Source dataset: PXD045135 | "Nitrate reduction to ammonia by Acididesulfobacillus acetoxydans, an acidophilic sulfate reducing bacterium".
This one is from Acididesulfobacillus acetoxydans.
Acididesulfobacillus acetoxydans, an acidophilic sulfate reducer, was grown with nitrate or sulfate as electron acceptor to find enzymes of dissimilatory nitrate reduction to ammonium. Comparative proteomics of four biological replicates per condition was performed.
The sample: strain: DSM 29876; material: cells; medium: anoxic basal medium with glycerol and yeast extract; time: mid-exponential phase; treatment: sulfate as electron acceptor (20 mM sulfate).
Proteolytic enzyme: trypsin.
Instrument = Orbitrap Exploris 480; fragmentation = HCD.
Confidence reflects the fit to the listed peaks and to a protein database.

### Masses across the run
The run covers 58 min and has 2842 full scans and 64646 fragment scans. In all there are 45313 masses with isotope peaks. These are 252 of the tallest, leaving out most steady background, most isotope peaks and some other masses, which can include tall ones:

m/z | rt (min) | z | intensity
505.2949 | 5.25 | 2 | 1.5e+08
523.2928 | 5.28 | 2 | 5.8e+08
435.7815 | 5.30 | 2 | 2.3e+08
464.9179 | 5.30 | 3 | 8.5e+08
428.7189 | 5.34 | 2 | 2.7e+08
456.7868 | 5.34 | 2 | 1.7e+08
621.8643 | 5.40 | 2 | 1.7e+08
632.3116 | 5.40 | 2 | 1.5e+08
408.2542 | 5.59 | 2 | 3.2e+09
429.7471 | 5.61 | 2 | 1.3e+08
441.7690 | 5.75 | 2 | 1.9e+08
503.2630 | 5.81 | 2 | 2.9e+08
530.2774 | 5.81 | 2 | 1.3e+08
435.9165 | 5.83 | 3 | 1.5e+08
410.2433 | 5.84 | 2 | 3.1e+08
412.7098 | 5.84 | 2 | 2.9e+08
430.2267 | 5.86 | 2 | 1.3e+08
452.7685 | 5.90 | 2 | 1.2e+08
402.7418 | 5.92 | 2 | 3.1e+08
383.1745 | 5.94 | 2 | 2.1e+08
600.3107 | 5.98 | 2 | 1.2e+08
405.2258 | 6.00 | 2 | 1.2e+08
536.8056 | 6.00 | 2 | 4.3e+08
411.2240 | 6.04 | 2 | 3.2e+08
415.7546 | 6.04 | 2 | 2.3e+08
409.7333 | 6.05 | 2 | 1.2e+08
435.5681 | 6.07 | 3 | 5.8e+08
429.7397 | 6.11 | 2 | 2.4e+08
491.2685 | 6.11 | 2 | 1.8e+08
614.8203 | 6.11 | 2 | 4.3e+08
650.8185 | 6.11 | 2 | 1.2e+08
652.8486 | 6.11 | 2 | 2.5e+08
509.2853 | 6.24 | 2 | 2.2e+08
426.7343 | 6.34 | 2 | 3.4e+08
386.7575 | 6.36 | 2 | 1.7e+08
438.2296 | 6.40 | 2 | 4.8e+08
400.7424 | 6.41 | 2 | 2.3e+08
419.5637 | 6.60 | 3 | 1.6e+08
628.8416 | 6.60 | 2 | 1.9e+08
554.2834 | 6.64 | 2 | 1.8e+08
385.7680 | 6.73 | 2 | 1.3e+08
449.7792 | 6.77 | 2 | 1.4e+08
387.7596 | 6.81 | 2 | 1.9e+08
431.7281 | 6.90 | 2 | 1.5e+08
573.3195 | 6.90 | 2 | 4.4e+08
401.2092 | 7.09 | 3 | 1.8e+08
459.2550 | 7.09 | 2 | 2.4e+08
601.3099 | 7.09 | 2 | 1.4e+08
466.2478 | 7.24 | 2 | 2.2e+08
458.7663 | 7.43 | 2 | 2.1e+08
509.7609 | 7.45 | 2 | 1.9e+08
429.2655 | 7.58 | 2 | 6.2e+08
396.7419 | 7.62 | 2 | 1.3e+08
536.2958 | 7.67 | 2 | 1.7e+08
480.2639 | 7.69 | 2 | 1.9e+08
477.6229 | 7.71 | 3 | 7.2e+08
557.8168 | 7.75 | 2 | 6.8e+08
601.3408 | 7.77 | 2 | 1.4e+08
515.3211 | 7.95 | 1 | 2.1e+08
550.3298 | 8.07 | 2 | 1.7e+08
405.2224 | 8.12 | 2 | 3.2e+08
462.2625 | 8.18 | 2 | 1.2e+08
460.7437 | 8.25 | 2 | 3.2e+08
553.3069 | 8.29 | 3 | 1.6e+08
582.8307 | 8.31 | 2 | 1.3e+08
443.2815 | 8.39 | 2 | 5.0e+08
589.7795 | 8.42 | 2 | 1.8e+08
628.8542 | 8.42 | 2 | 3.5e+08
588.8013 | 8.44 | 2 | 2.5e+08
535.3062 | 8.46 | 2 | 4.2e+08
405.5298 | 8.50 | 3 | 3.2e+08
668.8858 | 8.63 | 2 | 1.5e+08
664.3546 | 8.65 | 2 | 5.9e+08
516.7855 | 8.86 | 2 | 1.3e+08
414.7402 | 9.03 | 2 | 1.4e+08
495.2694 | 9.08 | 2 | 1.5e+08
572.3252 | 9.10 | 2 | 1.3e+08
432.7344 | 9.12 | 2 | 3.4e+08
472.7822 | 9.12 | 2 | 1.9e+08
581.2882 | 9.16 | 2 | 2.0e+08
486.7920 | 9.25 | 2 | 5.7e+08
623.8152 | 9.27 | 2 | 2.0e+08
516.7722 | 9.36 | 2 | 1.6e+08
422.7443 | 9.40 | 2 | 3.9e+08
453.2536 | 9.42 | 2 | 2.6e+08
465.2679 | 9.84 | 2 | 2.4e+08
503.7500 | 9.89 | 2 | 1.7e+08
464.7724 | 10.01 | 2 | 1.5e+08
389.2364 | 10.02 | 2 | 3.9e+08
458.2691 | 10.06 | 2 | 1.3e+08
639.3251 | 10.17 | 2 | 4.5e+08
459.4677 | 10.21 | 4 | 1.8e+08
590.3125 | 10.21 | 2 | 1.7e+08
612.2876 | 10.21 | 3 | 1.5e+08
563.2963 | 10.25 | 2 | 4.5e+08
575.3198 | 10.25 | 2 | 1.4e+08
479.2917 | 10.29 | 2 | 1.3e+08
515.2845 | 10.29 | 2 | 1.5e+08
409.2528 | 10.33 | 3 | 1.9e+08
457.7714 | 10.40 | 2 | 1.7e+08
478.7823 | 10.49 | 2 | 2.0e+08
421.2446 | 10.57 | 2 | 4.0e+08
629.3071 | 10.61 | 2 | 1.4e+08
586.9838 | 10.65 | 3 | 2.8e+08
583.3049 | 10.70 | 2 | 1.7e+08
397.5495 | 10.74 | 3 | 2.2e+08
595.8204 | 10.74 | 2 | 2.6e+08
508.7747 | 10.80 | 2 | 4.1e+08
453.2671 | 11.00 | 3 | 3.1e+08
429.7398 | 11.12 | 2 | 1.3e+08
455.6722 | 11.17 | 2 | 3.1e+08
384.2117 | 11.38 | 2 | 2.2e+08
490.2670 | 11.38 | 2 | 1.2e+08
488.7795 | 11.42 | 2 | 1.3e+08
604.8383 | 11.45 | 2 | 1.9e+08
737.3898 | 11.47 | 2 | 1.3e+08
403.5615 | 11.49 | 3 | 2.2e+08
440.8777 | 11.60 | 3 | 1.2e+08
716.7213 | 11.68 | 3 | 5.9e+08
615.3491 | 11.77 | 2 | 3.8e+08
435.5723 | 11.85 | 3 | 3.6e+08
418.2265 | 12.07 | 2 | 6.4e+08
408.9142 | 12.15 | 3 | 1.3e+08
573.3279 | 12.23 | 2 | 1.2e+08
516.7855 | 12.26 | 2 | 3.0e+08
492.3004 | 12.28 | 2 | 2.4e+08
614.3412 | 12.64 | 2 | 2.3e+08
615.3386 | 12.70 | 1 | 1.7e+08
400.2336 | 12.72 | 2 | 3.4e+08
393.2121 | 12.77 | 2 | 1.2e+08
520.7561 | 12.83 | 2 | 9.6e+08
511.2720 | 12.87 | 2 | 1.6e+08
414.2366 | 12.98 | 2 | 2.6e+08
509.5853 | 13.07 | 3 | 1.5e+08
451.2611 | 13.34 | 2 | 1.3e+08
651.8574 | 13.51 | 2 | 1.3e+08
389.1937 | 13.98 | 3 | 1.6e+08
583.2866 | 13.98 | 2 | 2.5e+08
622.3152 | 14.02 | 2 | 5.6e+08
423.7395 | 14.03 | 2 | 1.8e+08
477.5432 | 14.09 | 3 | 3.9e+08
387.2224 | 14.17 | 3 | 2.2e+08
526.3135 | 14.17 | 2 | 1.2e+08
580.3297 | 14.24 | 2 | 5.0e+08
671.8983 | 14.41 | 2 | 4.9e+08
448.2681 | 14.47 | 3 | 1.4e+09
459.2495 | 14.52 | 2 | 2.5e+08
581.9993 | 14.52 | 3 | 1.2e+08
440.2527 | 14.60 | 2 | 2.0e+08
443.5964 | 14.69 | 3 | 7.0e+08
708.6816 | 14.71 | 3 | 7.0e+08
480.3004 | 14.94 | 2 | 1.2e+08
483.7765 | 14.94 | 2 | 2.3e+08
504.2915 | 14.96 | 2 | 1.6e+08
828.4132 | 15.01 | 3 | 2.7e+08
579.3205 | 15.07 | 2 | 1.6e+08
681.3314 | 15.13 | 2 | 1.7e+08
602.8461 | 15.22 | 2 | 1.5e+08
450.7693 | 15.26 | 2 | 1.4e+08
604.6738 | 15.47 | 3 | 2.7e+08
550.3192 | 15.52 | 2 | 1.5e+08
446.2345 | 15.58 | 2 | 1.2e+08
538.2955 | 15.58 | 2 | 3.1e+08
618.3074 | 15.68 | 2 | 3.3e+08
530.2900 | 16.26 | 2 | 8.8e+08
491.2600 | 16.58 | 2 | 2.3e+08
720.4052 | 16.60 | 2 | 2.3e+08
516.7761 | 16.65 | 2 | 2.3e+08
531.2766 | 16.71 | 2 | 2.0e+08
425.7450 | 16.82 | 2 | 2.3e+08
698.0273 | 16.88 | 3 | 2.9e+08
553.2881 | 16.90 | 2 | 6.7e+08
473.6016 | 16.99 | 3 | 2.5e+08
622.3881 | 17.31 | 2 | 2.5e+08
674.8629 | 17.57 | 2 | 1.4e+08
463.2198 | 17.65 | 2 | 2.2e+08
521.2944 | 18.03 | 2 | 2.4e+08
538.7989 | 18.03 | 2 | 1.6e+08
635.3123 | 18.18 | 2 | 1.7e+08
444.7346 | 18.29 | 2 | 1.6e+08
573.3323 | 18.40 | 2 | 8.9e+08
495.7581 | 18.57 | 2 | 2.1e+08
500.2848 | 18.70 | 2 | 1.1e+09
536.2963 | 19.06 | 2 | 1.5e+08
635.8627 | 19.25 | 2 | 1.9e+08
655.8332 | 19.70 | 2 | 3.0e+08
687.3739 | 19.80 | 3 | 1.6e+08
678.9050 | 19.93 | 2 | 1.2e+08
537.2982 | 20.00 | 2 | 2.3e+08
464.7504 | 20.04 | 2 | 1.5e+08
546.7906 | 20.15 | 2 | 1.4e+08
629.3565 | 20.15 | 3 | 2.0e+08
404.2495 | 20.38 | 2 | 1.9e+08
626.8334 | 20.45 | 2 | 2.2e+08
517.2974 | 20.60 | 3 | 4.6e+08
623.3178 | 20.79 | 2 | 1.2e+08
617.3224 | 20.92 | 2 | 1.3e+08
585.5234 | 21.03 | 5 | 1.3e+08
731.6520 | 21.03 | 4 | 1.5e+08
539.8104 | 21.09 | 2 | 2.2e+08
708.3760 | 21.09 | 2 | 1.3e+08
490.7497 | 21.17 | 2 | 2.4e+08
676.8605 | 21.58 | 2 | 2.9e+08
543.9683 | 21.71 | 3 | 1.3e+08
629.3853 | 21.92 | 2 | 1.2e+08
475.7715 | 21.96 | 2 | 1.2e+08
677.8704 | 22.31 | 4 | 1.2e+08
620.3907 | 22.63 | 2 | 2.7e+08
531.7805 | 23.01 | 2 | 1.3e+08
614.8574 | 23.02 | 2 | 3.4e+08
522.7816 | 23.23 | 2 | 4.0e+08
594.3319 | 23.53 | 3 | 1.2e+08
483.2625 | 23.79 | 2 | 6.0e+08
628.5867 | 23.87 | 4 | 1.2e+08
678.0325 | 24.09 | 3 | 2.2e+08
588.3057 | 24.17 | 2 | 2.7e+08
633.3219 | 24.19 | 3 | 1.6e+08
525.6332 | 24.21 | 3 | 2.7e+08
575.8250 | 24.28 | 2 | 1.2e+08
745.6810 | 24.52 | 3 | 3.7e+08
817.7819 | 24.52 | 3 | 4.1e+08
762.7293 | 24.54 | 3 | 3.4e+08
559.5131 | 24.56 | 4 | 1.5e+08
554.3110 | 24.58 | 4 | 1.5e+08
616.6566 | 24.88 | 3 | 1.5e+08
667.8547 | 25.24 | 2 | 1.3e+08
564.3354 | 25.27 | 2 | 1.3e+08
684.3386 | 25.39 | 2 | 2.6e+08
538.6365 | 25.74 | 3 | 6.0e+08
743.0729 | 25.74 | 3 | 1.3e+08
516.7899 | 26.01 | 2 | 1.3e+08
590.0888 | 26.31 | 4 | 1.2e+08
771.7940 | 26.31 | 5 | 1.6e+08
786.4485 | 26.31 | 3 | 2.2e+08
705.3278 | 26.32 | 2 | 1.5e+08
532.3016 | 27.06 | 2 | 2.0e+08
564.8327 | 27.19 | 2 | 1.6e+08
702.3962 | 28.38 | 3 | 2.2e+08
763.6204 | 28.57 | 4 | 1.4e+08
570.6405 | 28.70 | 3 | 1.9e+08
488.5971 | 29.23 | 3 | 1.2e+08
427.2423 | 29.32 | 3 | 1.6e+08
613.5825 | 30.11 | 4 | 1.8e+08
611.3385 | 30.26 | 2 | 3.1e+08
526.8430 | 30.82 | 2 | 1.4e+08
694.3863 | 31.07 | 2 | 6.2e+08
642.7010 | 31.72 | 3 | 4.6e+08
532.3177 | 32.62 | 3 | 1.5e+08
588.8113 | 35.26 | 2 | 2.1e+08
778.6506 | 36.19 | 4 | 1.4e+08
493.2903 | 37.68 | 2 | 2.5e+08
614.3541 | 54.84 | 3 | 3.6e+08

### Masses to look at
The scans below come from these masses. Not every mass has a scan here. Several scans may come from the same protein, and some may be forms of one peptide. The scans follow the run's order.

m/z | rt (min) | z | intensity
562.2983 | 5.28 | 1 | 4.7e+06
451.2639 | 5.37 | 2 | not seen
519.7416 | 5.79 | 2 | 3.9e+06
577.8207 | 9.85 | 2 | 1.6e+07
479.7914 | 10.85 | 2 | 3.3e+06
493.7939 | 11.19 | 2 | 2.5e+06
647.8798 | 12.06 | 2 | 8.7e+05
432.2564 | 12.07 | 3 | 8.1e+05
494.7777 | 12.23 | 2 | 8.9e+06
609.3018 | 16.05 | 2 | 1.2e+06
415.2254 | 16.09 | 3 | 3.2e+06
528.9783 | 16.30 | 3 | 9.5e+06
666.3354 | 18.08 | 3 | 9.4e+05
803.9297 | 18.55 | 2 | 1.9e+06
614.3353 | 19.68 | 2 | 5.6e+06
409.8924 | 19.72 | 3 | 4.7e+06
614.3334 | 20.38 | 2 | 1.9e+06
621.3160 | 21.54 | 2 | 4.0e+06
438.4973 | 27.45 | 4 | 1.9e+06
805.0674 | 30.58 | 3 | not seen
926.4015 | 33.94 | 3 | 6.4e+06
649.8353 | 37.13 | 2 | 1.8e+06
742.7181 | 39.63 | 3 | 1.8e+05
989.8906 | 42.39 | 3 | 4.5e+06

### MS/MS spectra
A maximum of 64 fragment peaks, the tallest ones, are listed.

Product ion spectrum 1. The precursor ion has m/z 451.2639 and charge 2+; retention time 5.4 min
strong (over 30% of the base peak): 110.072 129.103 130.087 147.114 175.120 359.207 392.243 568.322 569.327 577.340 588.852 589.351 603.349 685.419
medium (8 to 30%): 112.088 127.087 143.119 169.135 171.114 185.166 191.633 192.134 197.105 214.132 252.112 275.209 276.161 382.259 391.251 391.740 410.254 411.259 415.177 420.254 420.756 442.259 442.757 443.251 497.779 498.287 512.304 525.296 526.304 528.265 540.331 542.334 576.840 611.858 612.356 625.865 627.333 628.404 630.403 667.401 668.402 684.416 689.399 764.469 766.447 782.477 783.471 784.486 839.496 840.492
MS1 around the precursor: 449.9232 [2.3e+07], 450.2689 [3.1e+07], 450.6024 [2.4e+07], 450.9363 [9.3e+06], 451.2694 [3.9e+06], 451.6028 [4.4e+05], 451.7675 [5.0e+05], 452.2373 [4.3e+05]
Peaks accounted for:
H immonium 110.072
y1-18 129.103
y1-17 130.087
y1 147.114
b2 252.112
y2 275.209
b3 415.177
parent-18^2 442.259
parent-17^2 442.757
b4 528.265
b5 627.333
y6 764.469
Peptide matches:
1. HNYLVKK (90%)
Source protein: Acetolactate synthase (DEACI_2360, A0A8S0VX83)

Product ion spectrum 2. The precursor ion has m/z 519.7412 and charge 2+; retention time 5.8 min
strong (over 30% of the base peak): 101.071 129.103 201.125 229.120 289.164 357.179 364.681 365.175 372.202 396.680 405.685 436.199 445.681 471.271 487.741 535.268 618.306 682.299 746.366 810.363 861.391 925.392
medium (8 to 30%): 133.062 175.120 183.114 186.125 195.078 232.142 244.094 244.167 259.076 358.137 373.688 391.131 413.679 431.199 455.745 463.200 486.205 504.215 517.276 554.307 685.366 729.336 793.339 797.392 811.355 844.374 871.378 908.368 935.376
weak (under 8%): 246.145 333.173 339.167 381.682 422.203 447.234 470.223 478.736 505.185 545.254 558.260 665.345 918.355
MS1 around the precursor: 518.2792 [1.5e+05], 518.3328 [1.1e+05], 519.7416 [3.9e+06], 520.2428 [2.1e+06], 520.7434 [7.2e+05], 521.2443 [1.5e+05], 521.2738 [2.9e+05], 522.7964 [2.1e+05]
Peaks accounted for:
Q immonium 101.071
y1 175.120
a2 201.125
b2 229.120
y2 232.142
int. DQ 244.094
y3 289.164
b3-18 339.167
b3 357.179
y4-64 372.202
y7-64^2 373.688
int. DQM[Oxidation] 391.131
y7^2 405.685
y8-64^2 431.199
y4 436.199
y8^2 463.200
y5-64 471.271
b4-18 486.205
parent-64^2 487.741
b4 504.215
y5 535.268
y6-64 618.306
y6 682.299
y7-64 746.366
y7-17 793.339
y7 810.363
y8-64 861.391
y8-17 908.368
y8 925.392
Peptide matches:
1. LDQM[Oxidation]VM[Oxidation]GGR (99%)
Source protein: Acetolactate synthase (DEACI_2360, A0A8S0VX83)

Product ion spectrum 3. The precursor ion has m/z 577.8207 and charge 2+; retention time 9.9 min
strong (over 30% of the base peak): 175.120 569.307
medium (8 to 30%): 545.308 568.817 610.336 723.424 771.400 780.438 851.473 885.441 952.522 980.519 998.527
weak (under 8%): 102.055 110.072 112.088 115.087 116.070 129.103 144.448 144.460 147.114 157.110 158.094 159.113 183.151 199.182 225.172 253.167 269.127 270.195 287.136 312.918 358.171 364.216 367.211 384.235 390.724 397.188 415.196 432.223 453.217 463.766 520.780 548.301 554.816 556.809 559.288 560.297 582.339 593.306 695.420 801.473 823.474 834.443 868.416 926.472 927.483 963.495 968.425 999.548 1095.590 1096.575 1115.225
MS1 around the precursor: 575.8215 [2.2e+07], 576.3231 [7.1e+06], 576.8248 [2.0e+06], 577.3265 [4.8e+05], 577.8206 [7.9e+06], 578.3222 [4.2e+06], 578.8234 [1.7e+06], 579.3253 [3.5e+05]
Peaks accounted for:
E immonium 102.055
R-17 immonium 112.088
y1-18 157.110
y1-17 158.094
y1 175.120
b2-17 253.167
b2 270.195
y2-17 287.136
y3-17 358.171
b3-17 367.211
b3 384.235
b7^2 390.724
y4-17 415.196
y4 432.223
y5 545.308
parent-18^2 568.817
parent-17^2 569.307
a5 582.339
b5-17 593.306
b5 610.336
a6 695.420
b6 723.424
y7 771.400
b7 780.438
b8-17 834.443
b8 851.473
y8-17 868.416
y8 885.441
a9 952.522
b9-17 963.495
b9 980.519
y9 998.527
Peptide matches:
1. RLNPEIGAER (99%)
Source protein: glutamate synthase (NADPH) (DEACI_1341, A0A8S0W2H4)

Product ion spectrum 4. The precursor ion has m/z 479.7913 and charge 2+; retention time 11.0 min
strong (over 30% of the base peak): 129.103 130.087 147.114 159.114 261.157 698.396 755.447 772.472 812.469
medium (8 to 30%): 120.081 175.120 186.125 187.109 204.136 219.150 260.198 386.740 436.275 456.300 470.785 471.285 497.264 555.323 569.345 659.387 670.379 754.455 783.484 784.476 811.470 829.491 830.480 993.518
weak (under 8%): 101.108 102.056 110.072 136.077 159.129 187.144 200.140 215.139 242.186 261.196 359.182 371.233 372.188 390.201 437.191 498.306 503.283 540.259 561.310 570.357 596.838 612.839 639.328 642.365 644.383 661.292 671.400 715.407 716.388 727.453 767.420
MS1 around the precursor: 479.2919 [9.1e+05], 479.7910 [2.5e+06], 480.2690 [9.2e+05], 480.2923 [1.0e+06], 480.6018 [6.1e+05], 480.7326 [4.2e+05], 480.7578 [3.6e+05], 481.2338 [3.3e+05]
Peaks accounted for:
K immonium 101.108
E immonium 102.056
y1-18 129.103
y1-17 130.087
y1 147.114
a2 159.114
y2-18 186.125
b2 187.109
y2 204.136
y3 261.157
y4-18 372.188
y7^2 386.740
y4 390.201
y8^2 436.275
b4 456.300
parent-18^2 470.785
y5 503.283
y6-17 642.365
y6 659.387
a7 727.453
y7-18 754.455
b7 755.447
y7 772.472
a8 784.476
b8 812.469
Peptide matches:
1. SVLRLEGGK (99%)
Source protein: Ribosomal RNA small subunit methyltransferase E (DEACI_1267, A0A8S0X285)

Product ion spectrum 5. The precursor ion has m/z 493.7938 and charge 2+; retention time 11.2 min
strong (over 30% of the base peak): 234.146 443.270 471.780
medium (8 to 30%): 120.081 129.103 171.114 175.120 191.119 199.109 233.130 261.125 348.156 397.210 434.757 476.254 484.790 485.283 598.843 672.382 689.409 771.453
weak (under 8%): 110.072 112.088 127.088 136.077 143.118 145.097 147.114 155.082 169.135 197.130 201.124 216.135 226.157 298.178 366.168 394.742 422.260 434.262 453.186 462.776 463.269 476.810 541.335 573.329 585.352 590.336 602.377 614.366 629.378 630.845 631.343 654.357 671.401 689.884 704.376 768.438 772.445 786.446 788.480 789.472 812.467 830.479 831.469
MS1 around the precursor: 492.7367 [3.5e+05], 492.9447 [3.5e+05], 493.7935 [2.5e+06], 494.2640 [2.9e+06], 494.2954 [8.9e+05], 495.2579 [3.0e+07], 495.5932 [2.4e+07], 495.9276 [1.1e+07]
Peaks accounted for:
R-17 immonium 112.088
a2 171.114
y1 175.120
b2 199.109
b3 298.178
y7^2 394.742
y8-18^2 434.262
y8-17^2 434.757
y8^2 443.270
parent-18^2 484.790
parent-17^2 485.283
y5-17 585.352
y5 602.377
y6-18 671.401
y6-17 672.382
y6 689.409
y7-17 771.453
y7 788.480
b8 812.467
Peptide matches:
1. TPVSSALRR (99%)
Source protein: Uncharacterized protein (DEACI_4019, A0A8S0XD71)

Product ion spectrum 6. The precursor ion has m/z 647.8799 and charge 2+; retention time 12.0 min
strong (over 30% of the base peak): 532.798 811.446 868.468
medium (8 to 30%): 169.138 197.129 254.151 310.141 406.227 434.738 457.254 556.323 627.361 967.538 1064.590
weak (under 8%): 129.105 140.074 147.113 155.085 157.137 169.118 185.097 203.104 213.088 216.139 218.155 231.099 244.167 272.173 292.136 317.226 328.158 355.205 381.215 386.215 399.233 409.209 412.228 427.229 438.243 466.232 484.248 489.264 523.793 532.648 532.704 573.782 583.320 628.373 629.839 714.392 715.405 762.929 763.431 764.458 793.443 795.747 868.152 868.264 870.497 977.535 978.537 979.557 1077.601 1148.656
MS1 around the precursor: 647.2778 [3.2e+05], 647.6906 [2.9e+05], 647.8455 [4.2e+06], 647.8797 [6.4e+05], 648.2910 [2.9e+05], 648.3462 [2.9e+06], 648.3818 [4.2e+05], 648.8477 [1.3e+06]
Peaks accounted for:
y1 147.113
b4 412.228
b10 978.537
b11 1077.601
b12 1148.656
Peptide matches:
1. TGRPGPVVVDVAK (90%)
Source protein: Acetolactate synthase (DEACI_2360, A0A8S0VX83)
Apparently also in the isolation window: ETPVGPSAVANPR, charge 2, m/z 647.84; its peaks: b2 231.099, y2 272.173, y3 386.215, y4 457.254, y5 556.323, y6 627.361, y7 714.392, y8 811.446, y9 868.468, y10 967.538, y11 1064.590

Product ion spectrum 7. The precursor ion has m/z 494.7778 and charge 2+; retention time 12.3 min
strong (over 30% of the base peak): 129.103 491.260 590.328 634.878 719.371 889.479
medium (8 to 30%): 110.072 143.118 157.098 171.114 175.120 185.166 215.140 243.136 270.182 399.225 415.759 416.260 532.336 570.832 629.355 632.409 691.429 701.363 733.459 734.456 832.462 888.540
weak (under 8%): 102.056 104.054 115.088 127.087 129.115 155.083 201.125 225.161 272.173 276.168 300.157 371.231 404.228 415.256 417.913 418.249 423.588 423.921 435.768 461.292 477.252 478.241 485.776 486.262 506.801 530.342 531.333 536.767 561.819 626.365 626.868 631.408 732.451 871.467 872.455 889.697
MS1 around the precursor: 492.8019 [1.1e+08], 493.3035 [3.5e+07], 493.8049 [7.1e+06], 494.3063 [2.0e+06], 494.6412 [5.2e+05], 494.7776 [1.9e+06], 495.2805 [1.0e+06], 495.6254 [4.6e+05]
Peaks accounted for:
E immonium 102.056
a2 129.103
R immonium 129.115
int. GL-28 143.118
b2 157.098
int. GL 171.114
y1 175.120
int. LE-28 215.140
int. LE 243.136
b3 270.182
y2 276.168
int. GLE 300.157
a4 371.231
b4 399.225
y3 404.228
parent-18^2 485.776
parent-17^2 486.262
y4 491.260
y5 590.328
y6-18 701.363
y6 719.371
y7 832.462
y8-18 871.467
y8-17 872.455
y8 889.479
Peptide matches:
1. VGLEVSQTR (99%)
Source protein: glutamate synthase (NADPH) (DEACI_1341, A0A8S0W2H4)

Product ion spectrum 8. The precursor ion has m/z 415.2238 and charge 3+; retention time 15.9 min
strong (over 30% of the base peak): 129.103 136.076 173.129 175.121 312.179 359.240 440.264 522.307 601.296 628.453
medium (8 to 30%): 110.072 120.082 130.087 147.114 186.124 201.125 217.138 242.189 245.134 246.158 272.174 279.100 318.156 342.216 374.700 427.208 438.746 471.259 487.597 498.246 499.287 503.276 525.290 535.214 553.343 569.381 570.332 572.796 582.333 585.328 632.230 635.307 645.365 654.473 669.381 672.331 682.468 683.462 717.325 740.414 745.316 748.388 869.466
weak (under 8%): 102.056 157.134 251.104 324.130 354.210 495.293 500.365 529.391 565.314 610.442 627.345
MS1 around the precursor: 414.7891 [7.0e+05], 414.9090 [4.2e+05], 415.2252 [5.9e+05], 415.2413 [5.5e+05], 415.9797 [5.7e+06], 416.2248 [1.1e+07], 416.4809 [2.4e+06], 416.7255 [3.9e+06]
Peaks accounted for:
E immonium 102.056
F immonium 120.082
Y immonium 136.076
y1 175.121
y2 246.158
y3-17 342.216
y3 359.240
y8^2 499.287
y4 522.307
y9^2 572.796
y5 669.381
y6 740.414
y7 869.466
Peptide matches:
1. VM[Oxidation]KEAFYIAR (99%)
Source protein: Acetolactate synthase (DEACI_2360, A0A8S0VX83)
Apparently also in the isolation window: SLREDALKLHADHR, charge 4, m/z 415.98; its peaks: b2 201.125, y2 312.179, y3 427.208, y4 498.246, b5 601.296, y5 635.307, y6 748.388

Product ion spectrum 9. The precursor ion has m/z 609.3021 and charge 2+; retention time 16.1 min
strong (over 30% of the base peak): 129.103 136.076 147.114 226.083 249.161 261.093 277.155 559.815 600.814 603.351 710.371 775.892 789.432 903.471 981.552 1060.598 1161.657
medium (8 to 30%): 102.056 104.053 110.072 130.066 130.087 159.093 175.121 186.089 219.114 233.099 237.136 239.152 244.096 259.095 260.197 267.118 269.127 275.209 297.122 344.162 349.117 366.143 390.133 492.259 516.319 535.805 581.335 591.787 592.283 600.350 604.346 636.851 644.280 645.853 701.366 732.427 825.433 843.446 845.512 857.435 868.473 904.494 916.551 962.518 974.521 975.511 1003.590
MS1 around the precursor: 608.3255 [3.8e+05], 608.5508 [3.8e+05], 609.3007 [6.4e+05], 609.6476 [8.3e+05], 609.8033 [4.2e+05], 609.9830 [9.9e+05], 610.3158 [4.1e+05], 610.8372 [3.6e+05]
Peaks accounted for:
a1 102.056
y1-18 129.103
y1-17 130.087
y1 147.114
W immonium 159.093
b2-18 226.083
b2 244.096
y2 260.197
b3-18 297.122
int. SANA 344.162
y5 516.319
y6 603.351
y7 789.432
y8 903.471
y9 974.521
Peptide matches:
1. ENANWSANAIK (99%)
Source protein: glutamate synthase (NADPH) (DEACI_1341, A0A8S0W2H4)
Apparently also in the isolation window: IYMEETGSALEEAKKK, charge 3, m/z 609.65; its peaks: y2 275.209, b2 277.155, y6 732.427, y7 845.512, y8 916.551, y9 1003.590, y11 1161.657

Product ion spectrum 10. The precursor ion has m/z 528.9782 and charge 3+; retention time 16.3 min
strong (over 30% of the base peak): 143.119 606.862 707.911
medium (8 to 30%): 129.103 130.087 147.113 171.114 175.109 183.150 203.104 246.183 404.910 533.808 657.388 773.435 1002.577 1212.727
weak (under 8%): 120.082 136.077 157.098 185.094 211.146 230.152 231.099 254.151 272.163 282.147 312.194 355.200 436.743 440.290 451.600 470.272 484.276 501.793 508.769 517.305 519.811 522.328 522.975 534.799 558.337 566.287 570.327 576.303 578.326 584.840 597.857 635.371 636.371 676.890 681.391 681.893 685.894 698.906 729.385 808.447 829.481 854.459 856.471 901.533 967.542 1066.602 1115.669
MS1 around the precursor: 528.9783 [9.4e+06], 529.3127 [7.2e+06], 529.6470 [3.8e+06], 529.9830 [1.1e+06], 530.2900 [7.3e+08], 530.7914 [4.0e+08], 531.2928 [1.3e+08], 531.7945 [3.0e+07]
Peaks accounted for:
y1-18 129.103
y1-17 130.087
Y immonium 136.077
a2 143.119
y1 147.113
b2 171.114
int. TT-28 175.109
int. PI-28 183.150
int. TT-18 185.094
int. TT 203.104
int. PI 211.146
int. TK 230.152
y2 246.183
b3-18 254.151
b3 272.163
int. TPI 312.194
b4-18 355.200
int. PITK 440.290
b5 470.272
y8^2 501.793
y4 522.328
parent-18^3 522.975
y9^2 558.337
y10-18^2 597.857
y10^2 606.862
y5 636.371
y11^2 657.388
y12-18^2 698.906
y12^2 707.911
y6 773.435
y7 901.533
y8 1002.577
y9 1115.669
y10 1212.727
Peptide matches:
1. GITTPITKHNYLVK (99%)
Source protein: Acetolactate synthase (DEACI_2360, A0A8S0VX83)

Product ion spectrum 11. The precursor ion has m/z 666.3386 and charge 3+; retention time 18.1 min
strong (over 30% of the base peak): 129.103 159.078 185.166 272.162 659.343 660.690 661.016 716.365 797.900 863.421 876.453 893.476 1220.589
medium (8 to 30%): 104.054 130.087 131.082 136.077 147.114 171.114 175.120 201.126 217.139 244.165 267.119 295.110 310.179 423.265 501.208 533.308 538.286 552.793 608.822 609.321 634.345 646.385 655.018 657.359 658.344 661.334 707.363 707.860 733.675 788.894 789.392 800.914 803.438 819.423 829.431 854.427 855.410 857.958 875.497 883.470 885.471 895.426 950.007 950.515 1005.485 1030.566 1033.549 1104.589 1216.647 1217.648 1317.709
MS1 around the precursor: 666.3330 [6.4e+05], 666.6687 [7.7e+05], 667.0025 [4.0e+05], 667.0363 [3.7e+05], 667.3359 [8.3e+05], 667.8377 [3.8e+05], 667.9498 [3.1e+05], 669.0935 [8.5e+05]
Peaks accounted for:
M immonium 104.054
y1-18 129.103
y1-17 130.087
a2 131.082
Y immonium 136.077
y1 147.114
b2 159.078
int. GI 171.114
a3 244.165
int. MY-28 267.119
b3 272.162
int. MY 295.110
y2 310.179
y3 423.265
y4 538.286
y11^2 608.822
y11^2 13C 609.321
y12^2 659.343
y13-18^2 707.363
y13-17^2 707.860
y13^2 716.365
y14-18^2 788.894
y14-17^2 789.392
y14^2 797.900
y6 803.438
y15-18^2 854.427
y15^2 863.421
y9 1030.566
y11 1216.647
y11 13C 1217.648
Peptide matches:
1. TGIMYNTGEGGLHKDLYK (99%)
Source protein: glutamate synthase (NADPH) (DEACI_1341, A0A8S0W2H4)

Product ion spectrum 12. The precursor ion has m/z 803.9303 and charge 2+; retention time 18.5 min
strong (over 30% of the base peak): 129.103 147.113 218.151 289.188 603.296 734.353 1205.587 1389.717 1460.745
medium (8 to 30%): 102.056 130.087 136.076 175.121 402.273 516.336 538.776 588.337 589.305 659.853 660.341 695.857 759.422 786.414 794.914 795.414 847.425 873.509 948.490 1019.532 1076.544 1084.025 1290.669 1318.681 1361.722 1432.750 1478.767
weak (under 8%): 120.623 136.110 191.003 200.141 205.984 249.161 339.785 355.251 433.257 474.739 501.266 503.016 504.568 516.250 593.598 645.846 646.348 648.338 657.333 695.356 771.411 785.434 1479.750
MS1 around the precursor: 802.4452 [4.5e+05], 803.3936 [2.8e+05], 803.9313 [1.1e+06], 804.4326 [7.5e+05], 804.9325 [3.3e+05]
Peaks accounted for:
E immonium 102.056
y1-18 129.103
y1-17 130.087
Y immonium 136.076
y1 147.113
y2-18 200.141
y2 218.151
a2 249.161
y3 289.188
y4 402.273
b3 433.257
b10^2 538.776
y6 588.337
b11^2 603.296
b13^2 695.356
b13^2 13C 695.857
b6 734.353
parent-17^2 795.414
y9 873.509
b8 948.490
b10 1076.544
b11 1205.587
a12 1290.669
b12 1318.681
b13 1389.717
a14 1432.750
b14 1460.745
Peptide matches:
1. YLREGDLTAGEIAAK (99%)
Source protein: HTH ArsR-type DNA-binding domain protein (DEACI_1034, A0A8S0WWM1)

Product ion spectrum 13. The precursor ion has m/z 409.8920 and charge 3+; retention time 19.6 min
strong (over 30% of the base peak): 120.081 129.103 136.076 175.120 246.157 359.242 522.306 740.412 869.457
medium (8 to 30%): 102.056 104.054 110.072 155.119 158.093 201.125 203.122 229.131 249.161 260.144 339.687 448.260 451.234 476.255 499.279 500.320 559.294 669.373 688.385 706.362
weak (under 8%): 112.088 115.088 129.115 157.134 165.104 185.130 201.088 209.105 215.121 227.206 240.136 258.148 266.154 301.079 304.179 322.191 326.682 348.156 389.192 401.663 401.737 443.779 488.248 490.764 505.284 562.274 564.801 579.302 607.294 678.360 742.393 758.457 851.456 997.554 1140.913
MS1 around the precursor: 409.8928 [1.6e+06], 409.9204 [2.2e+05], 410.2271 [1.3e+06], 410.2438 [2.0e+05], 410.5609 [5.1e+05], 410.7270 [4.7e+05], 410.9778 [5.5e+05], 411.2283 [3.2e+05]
Against scan 8, the neutral mass is about 16.00 Da lighter. Shared peaks include scan 8's y1, y2, y3, y4, y5, y6, y7 and y8^2. Moved by the same mass, divided by the ion's charge: that scan's y9^2 to 564.801.
Peaks accounted for:
E immonium 102.056
M immonium 104.054
R-17 immonium 112.088
F immonium 120.081
R immonium 129.115
Y immonium 136.076
int. IA-28 157.134
y1-17 158.093
y1 175.120
int. IA 185.130
int. EA 201.088
a2 203.122
y2-17 229.131
int. KE-18 240.136
y2 246.157
int. KE 258.148
int. MK 260.144
int. EAF 348.156
y3 359.242
int. KEAF 476.255
y8-17^2 490.764
y8^2 499.279
y4-17 505.284
y4 522.306
b5 559.294
y9^2 564.801
y5 669.373
b6 706.362
y6 740.412
y7 869.457
y8 997.554
Peptide matches:
1. VMKEAFYIAR (99%)
Source protein: Acetolactate synthase (DEACI_2360, A0A8S0VX83)

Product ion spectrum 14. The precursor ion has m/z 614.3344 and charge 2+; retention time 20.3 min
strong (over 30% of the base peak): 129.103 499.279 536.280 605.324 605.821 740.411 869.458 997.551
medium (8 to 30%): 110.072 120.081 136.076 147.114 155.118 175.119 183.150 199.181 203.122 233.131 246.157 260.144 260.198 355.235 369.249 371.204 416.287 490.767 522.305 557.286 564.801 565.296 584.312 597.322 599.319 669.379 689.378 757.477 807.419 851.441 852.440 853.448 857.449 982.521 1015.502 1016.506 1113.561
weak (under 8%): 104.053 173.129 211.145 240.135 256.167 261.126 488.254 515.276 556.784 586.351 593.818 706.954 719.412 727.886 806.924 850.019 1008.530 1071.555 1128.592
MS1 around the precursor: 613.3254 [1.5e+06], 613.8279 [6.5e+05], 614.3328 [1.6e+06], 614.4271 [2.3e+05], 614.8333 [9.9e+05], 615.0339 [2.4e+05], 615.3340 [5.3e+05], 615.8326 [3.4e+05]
The same neutral mass as scan 13, in a different charge state. Recurring here: that scan's y2, y4, y5, y6, y7, y8, y8^2 and y9^2.
Peaks accounted for:
M immonium 104.053
F immonium 120.081
Y immonium 136.076
y1 175.119
a2 203.122
y2 246.157
int. MK 260.144
b4 488.254
y8-17^2 490.767
y8^2 499.279
y4 522.305
y9^2 564.801
parent-18^2 605.324
parent-17^2 605.821
y5 669.379
y6 740.411
y7-18 851.441
y7 869.458
b8 982.521
y8 997.551
y9 1128.592
Peptide matches:
1. VMKEAFYIAR (99%)
Source protein: Acetolactate synthase (DEACI_2360, A0A8S0VX83)

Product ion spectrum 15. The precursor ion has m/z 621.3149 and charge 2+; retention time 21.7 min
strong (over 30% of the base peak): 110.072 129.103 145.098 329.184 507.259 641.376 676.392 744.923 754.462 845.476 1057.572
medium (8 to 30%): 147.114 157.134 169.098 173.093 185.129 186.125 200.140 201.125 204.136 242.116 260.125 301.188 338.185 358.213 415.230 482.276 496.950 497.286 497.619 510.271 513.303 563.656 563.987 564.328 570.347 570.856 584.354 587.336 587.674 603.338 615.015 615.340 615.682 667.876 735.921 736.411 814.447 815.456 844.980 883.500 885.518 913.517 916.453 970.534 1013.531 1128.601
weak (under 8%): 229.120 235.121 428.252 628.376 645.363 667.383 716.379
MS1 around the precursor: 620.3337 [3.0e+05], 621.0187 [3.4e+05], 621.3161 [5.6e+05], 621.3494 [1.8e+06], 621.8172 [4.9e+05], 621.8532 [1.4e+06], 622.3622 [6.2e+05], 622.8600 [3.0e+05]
Peaks accounted for:
y1-18 129.103
y1 147.114
y2-18 186.125
a2 201.125
y2 204.136
b2 229.120
y3 301.188
y10^2 507.259
y7 716.379
y9 916.453
Peptide matches:
1. LDPAETAGWPGK (90%)
Source protein: Acetolactate synthase (DEACI_2360, A0A8S0VX83)
Apparently also in the isolation window: LASSELGRVPGGV, charge 2, m/z 621.35; its peaks: b2 185.129, y4 329.184, y5 428.252, y6 584.354, y7 641.376, y8 754.462, b8 814.447, y9 883.500, b9 913.517, y10 970.534, y11 1057.572, y12 1128.601

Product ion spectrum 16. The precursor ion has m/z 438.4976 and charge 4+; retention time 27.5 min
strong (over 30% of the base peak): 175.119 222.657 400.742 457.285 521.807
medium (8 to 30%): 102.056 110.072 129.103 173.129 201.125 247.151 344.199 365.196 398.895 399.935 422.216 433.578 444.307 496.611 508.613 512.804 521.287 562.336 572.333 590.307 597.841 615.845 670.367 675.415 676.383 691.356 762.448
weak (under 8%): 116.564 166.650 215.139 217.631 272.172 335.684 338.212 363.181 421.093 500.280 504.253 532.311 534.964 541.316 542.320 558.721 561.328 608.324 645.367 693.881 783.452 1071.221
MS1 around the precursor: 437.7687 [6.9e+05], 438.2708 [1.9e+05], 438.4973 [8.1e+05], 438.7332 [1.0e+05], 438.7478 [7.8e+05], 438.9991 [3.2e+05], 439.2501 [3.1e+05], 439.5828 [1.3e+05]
Peaks accounted for:
E immonium 102.056
H immonium 110.072
y1 175.119
y3^2 222.657
y5-17^2 335.684
y5^2 344.199
b3 365.196
y6^2 400.742
b4 422.216
y3 444.307
y7^2 457.285
b5-17 504.253
y13^3 508.613
y8-18^2 512.804
b5 521.287
y8^2 521.807
y4-18 541.316
y9^2 572.333
b6-18 590.307
b6 608.324
y10^2 615.845
y5-17 670.367
b7-18 691.356
y6-17 783.452
Peptide matches:
1. NLHGVSTEILQDLRR (99%)
Source protein: Uncharacterized protein (DEACI_0702, A0A8S0VVS3)

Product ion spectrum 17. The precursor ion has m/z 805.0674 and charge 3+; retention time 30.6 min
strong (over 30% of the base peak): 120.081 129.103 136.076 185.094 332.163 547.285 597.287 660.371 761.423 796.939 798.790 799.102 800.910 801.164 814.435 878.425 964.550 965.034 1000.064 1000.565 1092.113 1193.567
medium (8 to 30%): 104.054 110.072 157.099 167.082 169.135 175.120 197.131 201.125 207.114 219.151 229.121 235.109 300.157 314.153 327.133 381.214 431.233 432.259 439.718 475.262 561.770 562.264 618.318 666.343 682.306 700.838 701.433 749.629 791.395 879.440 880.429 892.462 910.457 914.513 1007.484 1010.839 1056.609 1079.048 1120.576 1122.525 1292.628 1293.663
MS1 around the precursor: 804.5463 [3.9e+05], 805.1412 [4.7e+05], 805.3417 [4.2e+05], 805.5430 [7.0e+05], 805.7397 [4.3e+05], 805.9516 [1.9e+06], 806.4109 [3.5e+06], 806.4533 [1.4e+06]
Peaks accounted for:
M immonium 104.054
Y immonium 136.076
y1 175.120
int. EAV 300.157
y8^2 439.718
b10^2 561.770
b11^2 597.287
y6 682.306
y8-64 814.435
y8 878.425
y9 1007.484
b10 1122.525
b11 1193.567
b12 1292.628
Peptide matches:
1. GYRPLYAGDEAVLEPVM[Oxidation]AAMSR as its M+1 isotope (50%)
2. GYRPLYAGDEAVLEPVMAAM[Oxidation]SR as its M+1 isotope (40%)
Too few site-determining ions to place the modification firmly.
Source protein: Acetolactate synthase (DEACI_2360, A0A8S0VX83)

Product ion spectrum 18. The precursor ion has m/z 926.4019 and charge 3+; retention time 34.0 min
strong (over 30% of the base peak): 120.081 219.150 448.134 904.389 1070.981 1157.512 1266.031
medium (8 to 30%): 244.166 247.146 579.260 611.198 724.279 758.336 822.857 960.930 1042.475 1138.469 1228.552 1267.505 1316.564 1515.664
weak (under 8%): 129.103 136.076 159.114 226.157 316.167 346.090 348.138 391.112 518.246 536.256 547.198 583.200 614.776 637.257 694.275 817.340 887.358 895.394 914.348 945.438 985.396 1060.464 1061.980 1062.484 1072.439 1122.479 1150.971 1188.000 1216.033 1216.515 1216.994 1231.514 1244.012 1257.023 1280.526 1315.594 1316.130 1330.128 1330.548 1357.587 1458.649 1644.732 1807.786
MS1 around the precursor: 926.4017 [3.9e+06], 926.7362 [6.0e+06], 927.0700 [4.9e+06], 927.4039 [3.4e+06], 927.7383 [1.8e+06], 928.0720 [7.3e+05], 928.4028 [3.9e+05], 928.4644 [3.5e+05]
Peaks accounted for:
F immonium 120.081
Y immonium 136.076
y16-17^2 985.396
y23-18^2 1330.548
Peptide matches:
1. VIGIM[Oxidation]GFGEGEYEEEDFAPEEEER (30%)
Source protein: Cell division protein SepF (sepF, A0A8S0WHR4), if the peptide is right

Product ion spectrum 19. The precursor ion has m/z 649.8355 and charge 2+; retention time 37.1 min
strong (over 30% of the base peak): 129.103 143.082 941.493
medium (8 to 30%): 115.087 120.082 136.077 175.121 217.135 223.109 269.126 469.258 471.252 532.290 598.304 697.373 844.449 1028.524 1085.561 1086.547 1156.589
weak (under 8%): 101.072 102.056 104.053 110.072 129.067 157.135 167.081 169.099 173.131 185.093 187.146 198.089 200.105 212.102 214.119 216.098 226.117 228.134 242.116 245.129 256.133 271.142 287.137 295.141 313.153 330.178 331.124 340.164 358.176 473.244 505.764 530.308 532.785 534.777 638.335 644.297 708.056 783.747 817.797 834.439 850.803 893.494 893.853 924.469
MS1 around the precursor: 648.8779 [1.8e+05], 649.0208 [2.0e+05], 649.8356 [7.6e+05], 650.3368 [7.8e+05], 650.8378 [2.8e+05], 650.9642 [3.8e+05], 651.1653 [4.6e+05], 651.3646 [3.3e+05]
Peaks accounted for:
int. AG-28 101.072
E immonium 102.056
a2 115.087
F immonium 120.082
int. AG 129.067
b2 143.082
y1 175.121
int. SP 185.093
int. AGS-18 198.089
int. AAG 200.105
b3 214.119
int. AGS 216.098
int. PF-28 217.135
int. GSP 242.116
int. PF 245.129
b4 271.142
int. AAGS 287.137
int. AGSP 313.153
a5 330.178
b5-18 340.164
b5 358.176
y3 469.258
y7^2 471.252
int. PFVE 473.244
y8-18^2 505.764
y4 598.304
y5 697.373
y6 844.449
y7-17 924.469
y7 941.493
y8 1028.524
y9 1085.561
y10 1156.589
Peptide matches:
1. AAAGSPFVEFFR (99%)
Source protein: NAD dependent epimerase/dehydratase family (DEACI_3474, A0A8S0VYI0)

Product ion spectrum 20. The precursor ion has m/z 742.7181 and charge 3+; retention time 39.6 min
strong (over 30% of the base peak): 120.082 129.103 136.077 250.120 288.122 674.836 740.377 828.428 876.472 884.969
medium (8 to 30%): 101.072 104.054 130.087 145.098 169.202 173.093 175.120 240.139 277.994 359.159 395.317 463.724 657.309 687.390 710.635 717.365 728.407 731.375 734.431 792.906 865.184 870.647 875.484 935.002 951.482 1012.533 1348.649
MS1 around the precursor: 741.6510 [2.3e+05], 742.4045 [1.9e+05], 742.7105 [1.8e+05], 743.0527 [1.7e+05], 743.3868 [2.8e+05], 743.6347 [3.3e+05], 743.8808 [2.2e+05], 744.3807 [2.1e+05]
Peaks accounted for:
Q immonium 101.072
M immonium 104.054
F immonium 120.082
a2 145.098
b2 173.093
y1 175.120
b3 288.122
b4 359.159
y7 728.407
y14^2 792.906
y15^2 828.428
y8 875.484
y16^2 884.969
y9 1012.533
Peptide matches:
1. TADAVLAAMQELHFTPNGLAR (99%)
Source protein: HTH-type transcriptional repressor PurR (DEACI_1594, A0A8S0WXG1)

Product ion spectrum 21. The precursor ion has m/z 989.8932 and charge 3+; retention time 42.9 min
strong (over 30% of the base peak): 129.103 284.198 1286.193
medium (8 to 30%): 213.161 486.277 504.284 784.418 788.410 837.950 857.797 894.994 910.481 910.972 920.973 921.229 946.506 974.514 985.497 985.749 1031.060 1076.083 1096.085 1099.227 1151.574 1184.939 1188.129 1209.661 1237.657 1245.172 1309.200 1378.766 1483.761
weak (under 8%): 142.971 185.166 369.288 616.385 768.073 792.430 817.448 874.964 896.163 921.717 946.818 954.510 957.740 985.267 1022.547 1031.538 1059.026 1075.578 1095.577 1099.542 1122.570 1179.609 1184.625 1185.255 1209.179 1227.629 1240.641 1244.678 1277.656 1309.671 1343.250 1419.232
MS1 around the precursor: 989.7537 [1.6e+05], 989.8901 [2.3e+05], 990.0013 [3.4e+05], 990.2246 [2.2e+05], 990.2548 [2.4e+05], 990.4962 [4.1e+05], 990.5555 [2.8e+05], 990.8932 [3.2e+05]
Peaks accounted for:
a2 185.166
b2 213.161
b3 284.198
y8 784.418
y18^2 954.510
y20^2 1075.578
y20^2 13C 1076.083
y24^2 1237.657
y12 1240.641
y25^2 1286.193
Peptide matches:
1. VLALPGPAVLEVRIPSDEDVLPMVPGGAR (90%)
Source protein: Acetolactate synthase (DEACI_2360, A0A8S0VX83)

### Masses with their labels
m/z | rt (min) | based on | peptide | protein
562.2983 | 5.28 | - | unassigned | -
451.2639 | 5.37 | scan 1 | HNYLVKK | Acetolactate synthase (A0A8S0VX83)
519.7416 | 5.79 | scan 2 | LDQM[Oxidation]VM[Oxidation]GGR | Acetolactate synthase (A0A8S0VX83)
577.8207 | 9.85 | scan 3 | RLNPEIGAER | glutamate synthase (NADPH) (A0A8S0W2H4)
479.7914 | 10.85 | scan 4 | SVLRLEGGK | Ribosomal RNA small subunit methyltransferase E (A0A8S0X285)
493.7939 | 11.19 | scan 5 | TPVSSALRR | Uncharacterized protein (A0A8S0XD71)
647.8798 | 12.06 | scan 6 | TGRPGPVVVDVAK | Acetolactate synthase (A0A8S0VX83)
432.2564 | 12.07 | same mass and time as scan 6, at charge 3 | TGRPGPVVVDVAK | Acetolactate synthase (A0A8S0VX83)
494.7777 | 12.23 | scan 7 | VGLEVSQTR | glutamate synthase (NADPH) (A0A8S0W2H4)
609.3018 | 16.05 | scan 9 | ENANWSANAIK | glutamate synthase (NADPH) (A0A8S0W2H4)
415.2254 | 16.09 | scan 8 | VM[Oxidation]KEAFYIAR | Acetolactate synthase (A0A8S0VX83)
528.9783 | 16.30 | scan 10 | GITTPITKHNYLVK | Acetolactate synthase (A0A8S0VX83)
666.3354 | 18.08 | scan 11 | TGIMYNTGEGGLHKDLYK | glutamate synthase (NADPH) (A0A8S0W2H4)
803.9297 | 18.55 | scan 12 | YLREGDLTAGEIAAK | HTH ArsR-type DNA-binding domain protein (A0A8S0WWM1)
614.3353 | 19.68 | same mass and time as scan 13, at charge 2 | VMKEAFYIAR | Acetolactate synthase (A0A8S0VX83)
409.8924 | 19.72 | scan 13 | VMKEAFYIAR | Acetolactate synthase (A0A8S0VX83)
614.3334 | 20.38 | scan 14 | VMKEAFYIAR | Acetolactate synthase (A0A8S0VX83)
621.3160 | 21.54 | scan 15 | LDPAETAGWPGK | Acetolactate synthase (A0A8S0VX83)
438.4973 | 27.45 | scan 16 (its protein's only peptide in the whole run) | NLHGVSTEILQDLRR | Uncharacterized protein (A0A8S0VVS3) (rests on one peptide)
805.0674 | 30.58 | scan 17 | GYRPLYAGDEAVLEPVM[Oxidation]AAMSR as its M+1 isotope (site uncertain) | Acetolactate synthase (A0A8S0VX83)
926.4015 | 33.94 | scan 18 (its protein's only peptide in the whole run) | VIGIM[Oxidation]GFGEGEYEEEDFAPEEEER (only a guess) | sepF, if the peptide is right (rests on one peptide)
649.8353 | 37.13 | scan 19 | AAAGSPFVEFFR | NAD dependent epimerase/dehydratase family (A0A8S0VYI0)
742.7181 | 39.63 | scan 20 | TADAVLAAMQELHFTPNGLAR | HTH-type transcriptional repressor PurR (A0A8S0WXG1)
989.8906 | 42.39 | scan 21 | VLALPGPAVLEVRIPSDEDVLPMVPGGAR | Acetolactate synthase (A0A8S0VX83)

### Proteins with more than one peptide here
- Scans 1, 2, 6, 8, 10, 13, 14, 15, 17 and 21: 8 peptides of Acetolactate synthase (DEACI_2360, A0A8S0VX83). These scans cover residues 118-132, 139-161, 180-201, 331-342 and 527-564 of its 564 residues.
- Scans 3, 7, 9 and 11: 4 peptides of glutamate synthase (NADPH) (DEACI_1341, A0A8S0W2H4). These scans cover residues 76-86, 193-210, 258-266 and 437-446 of its 500 residues.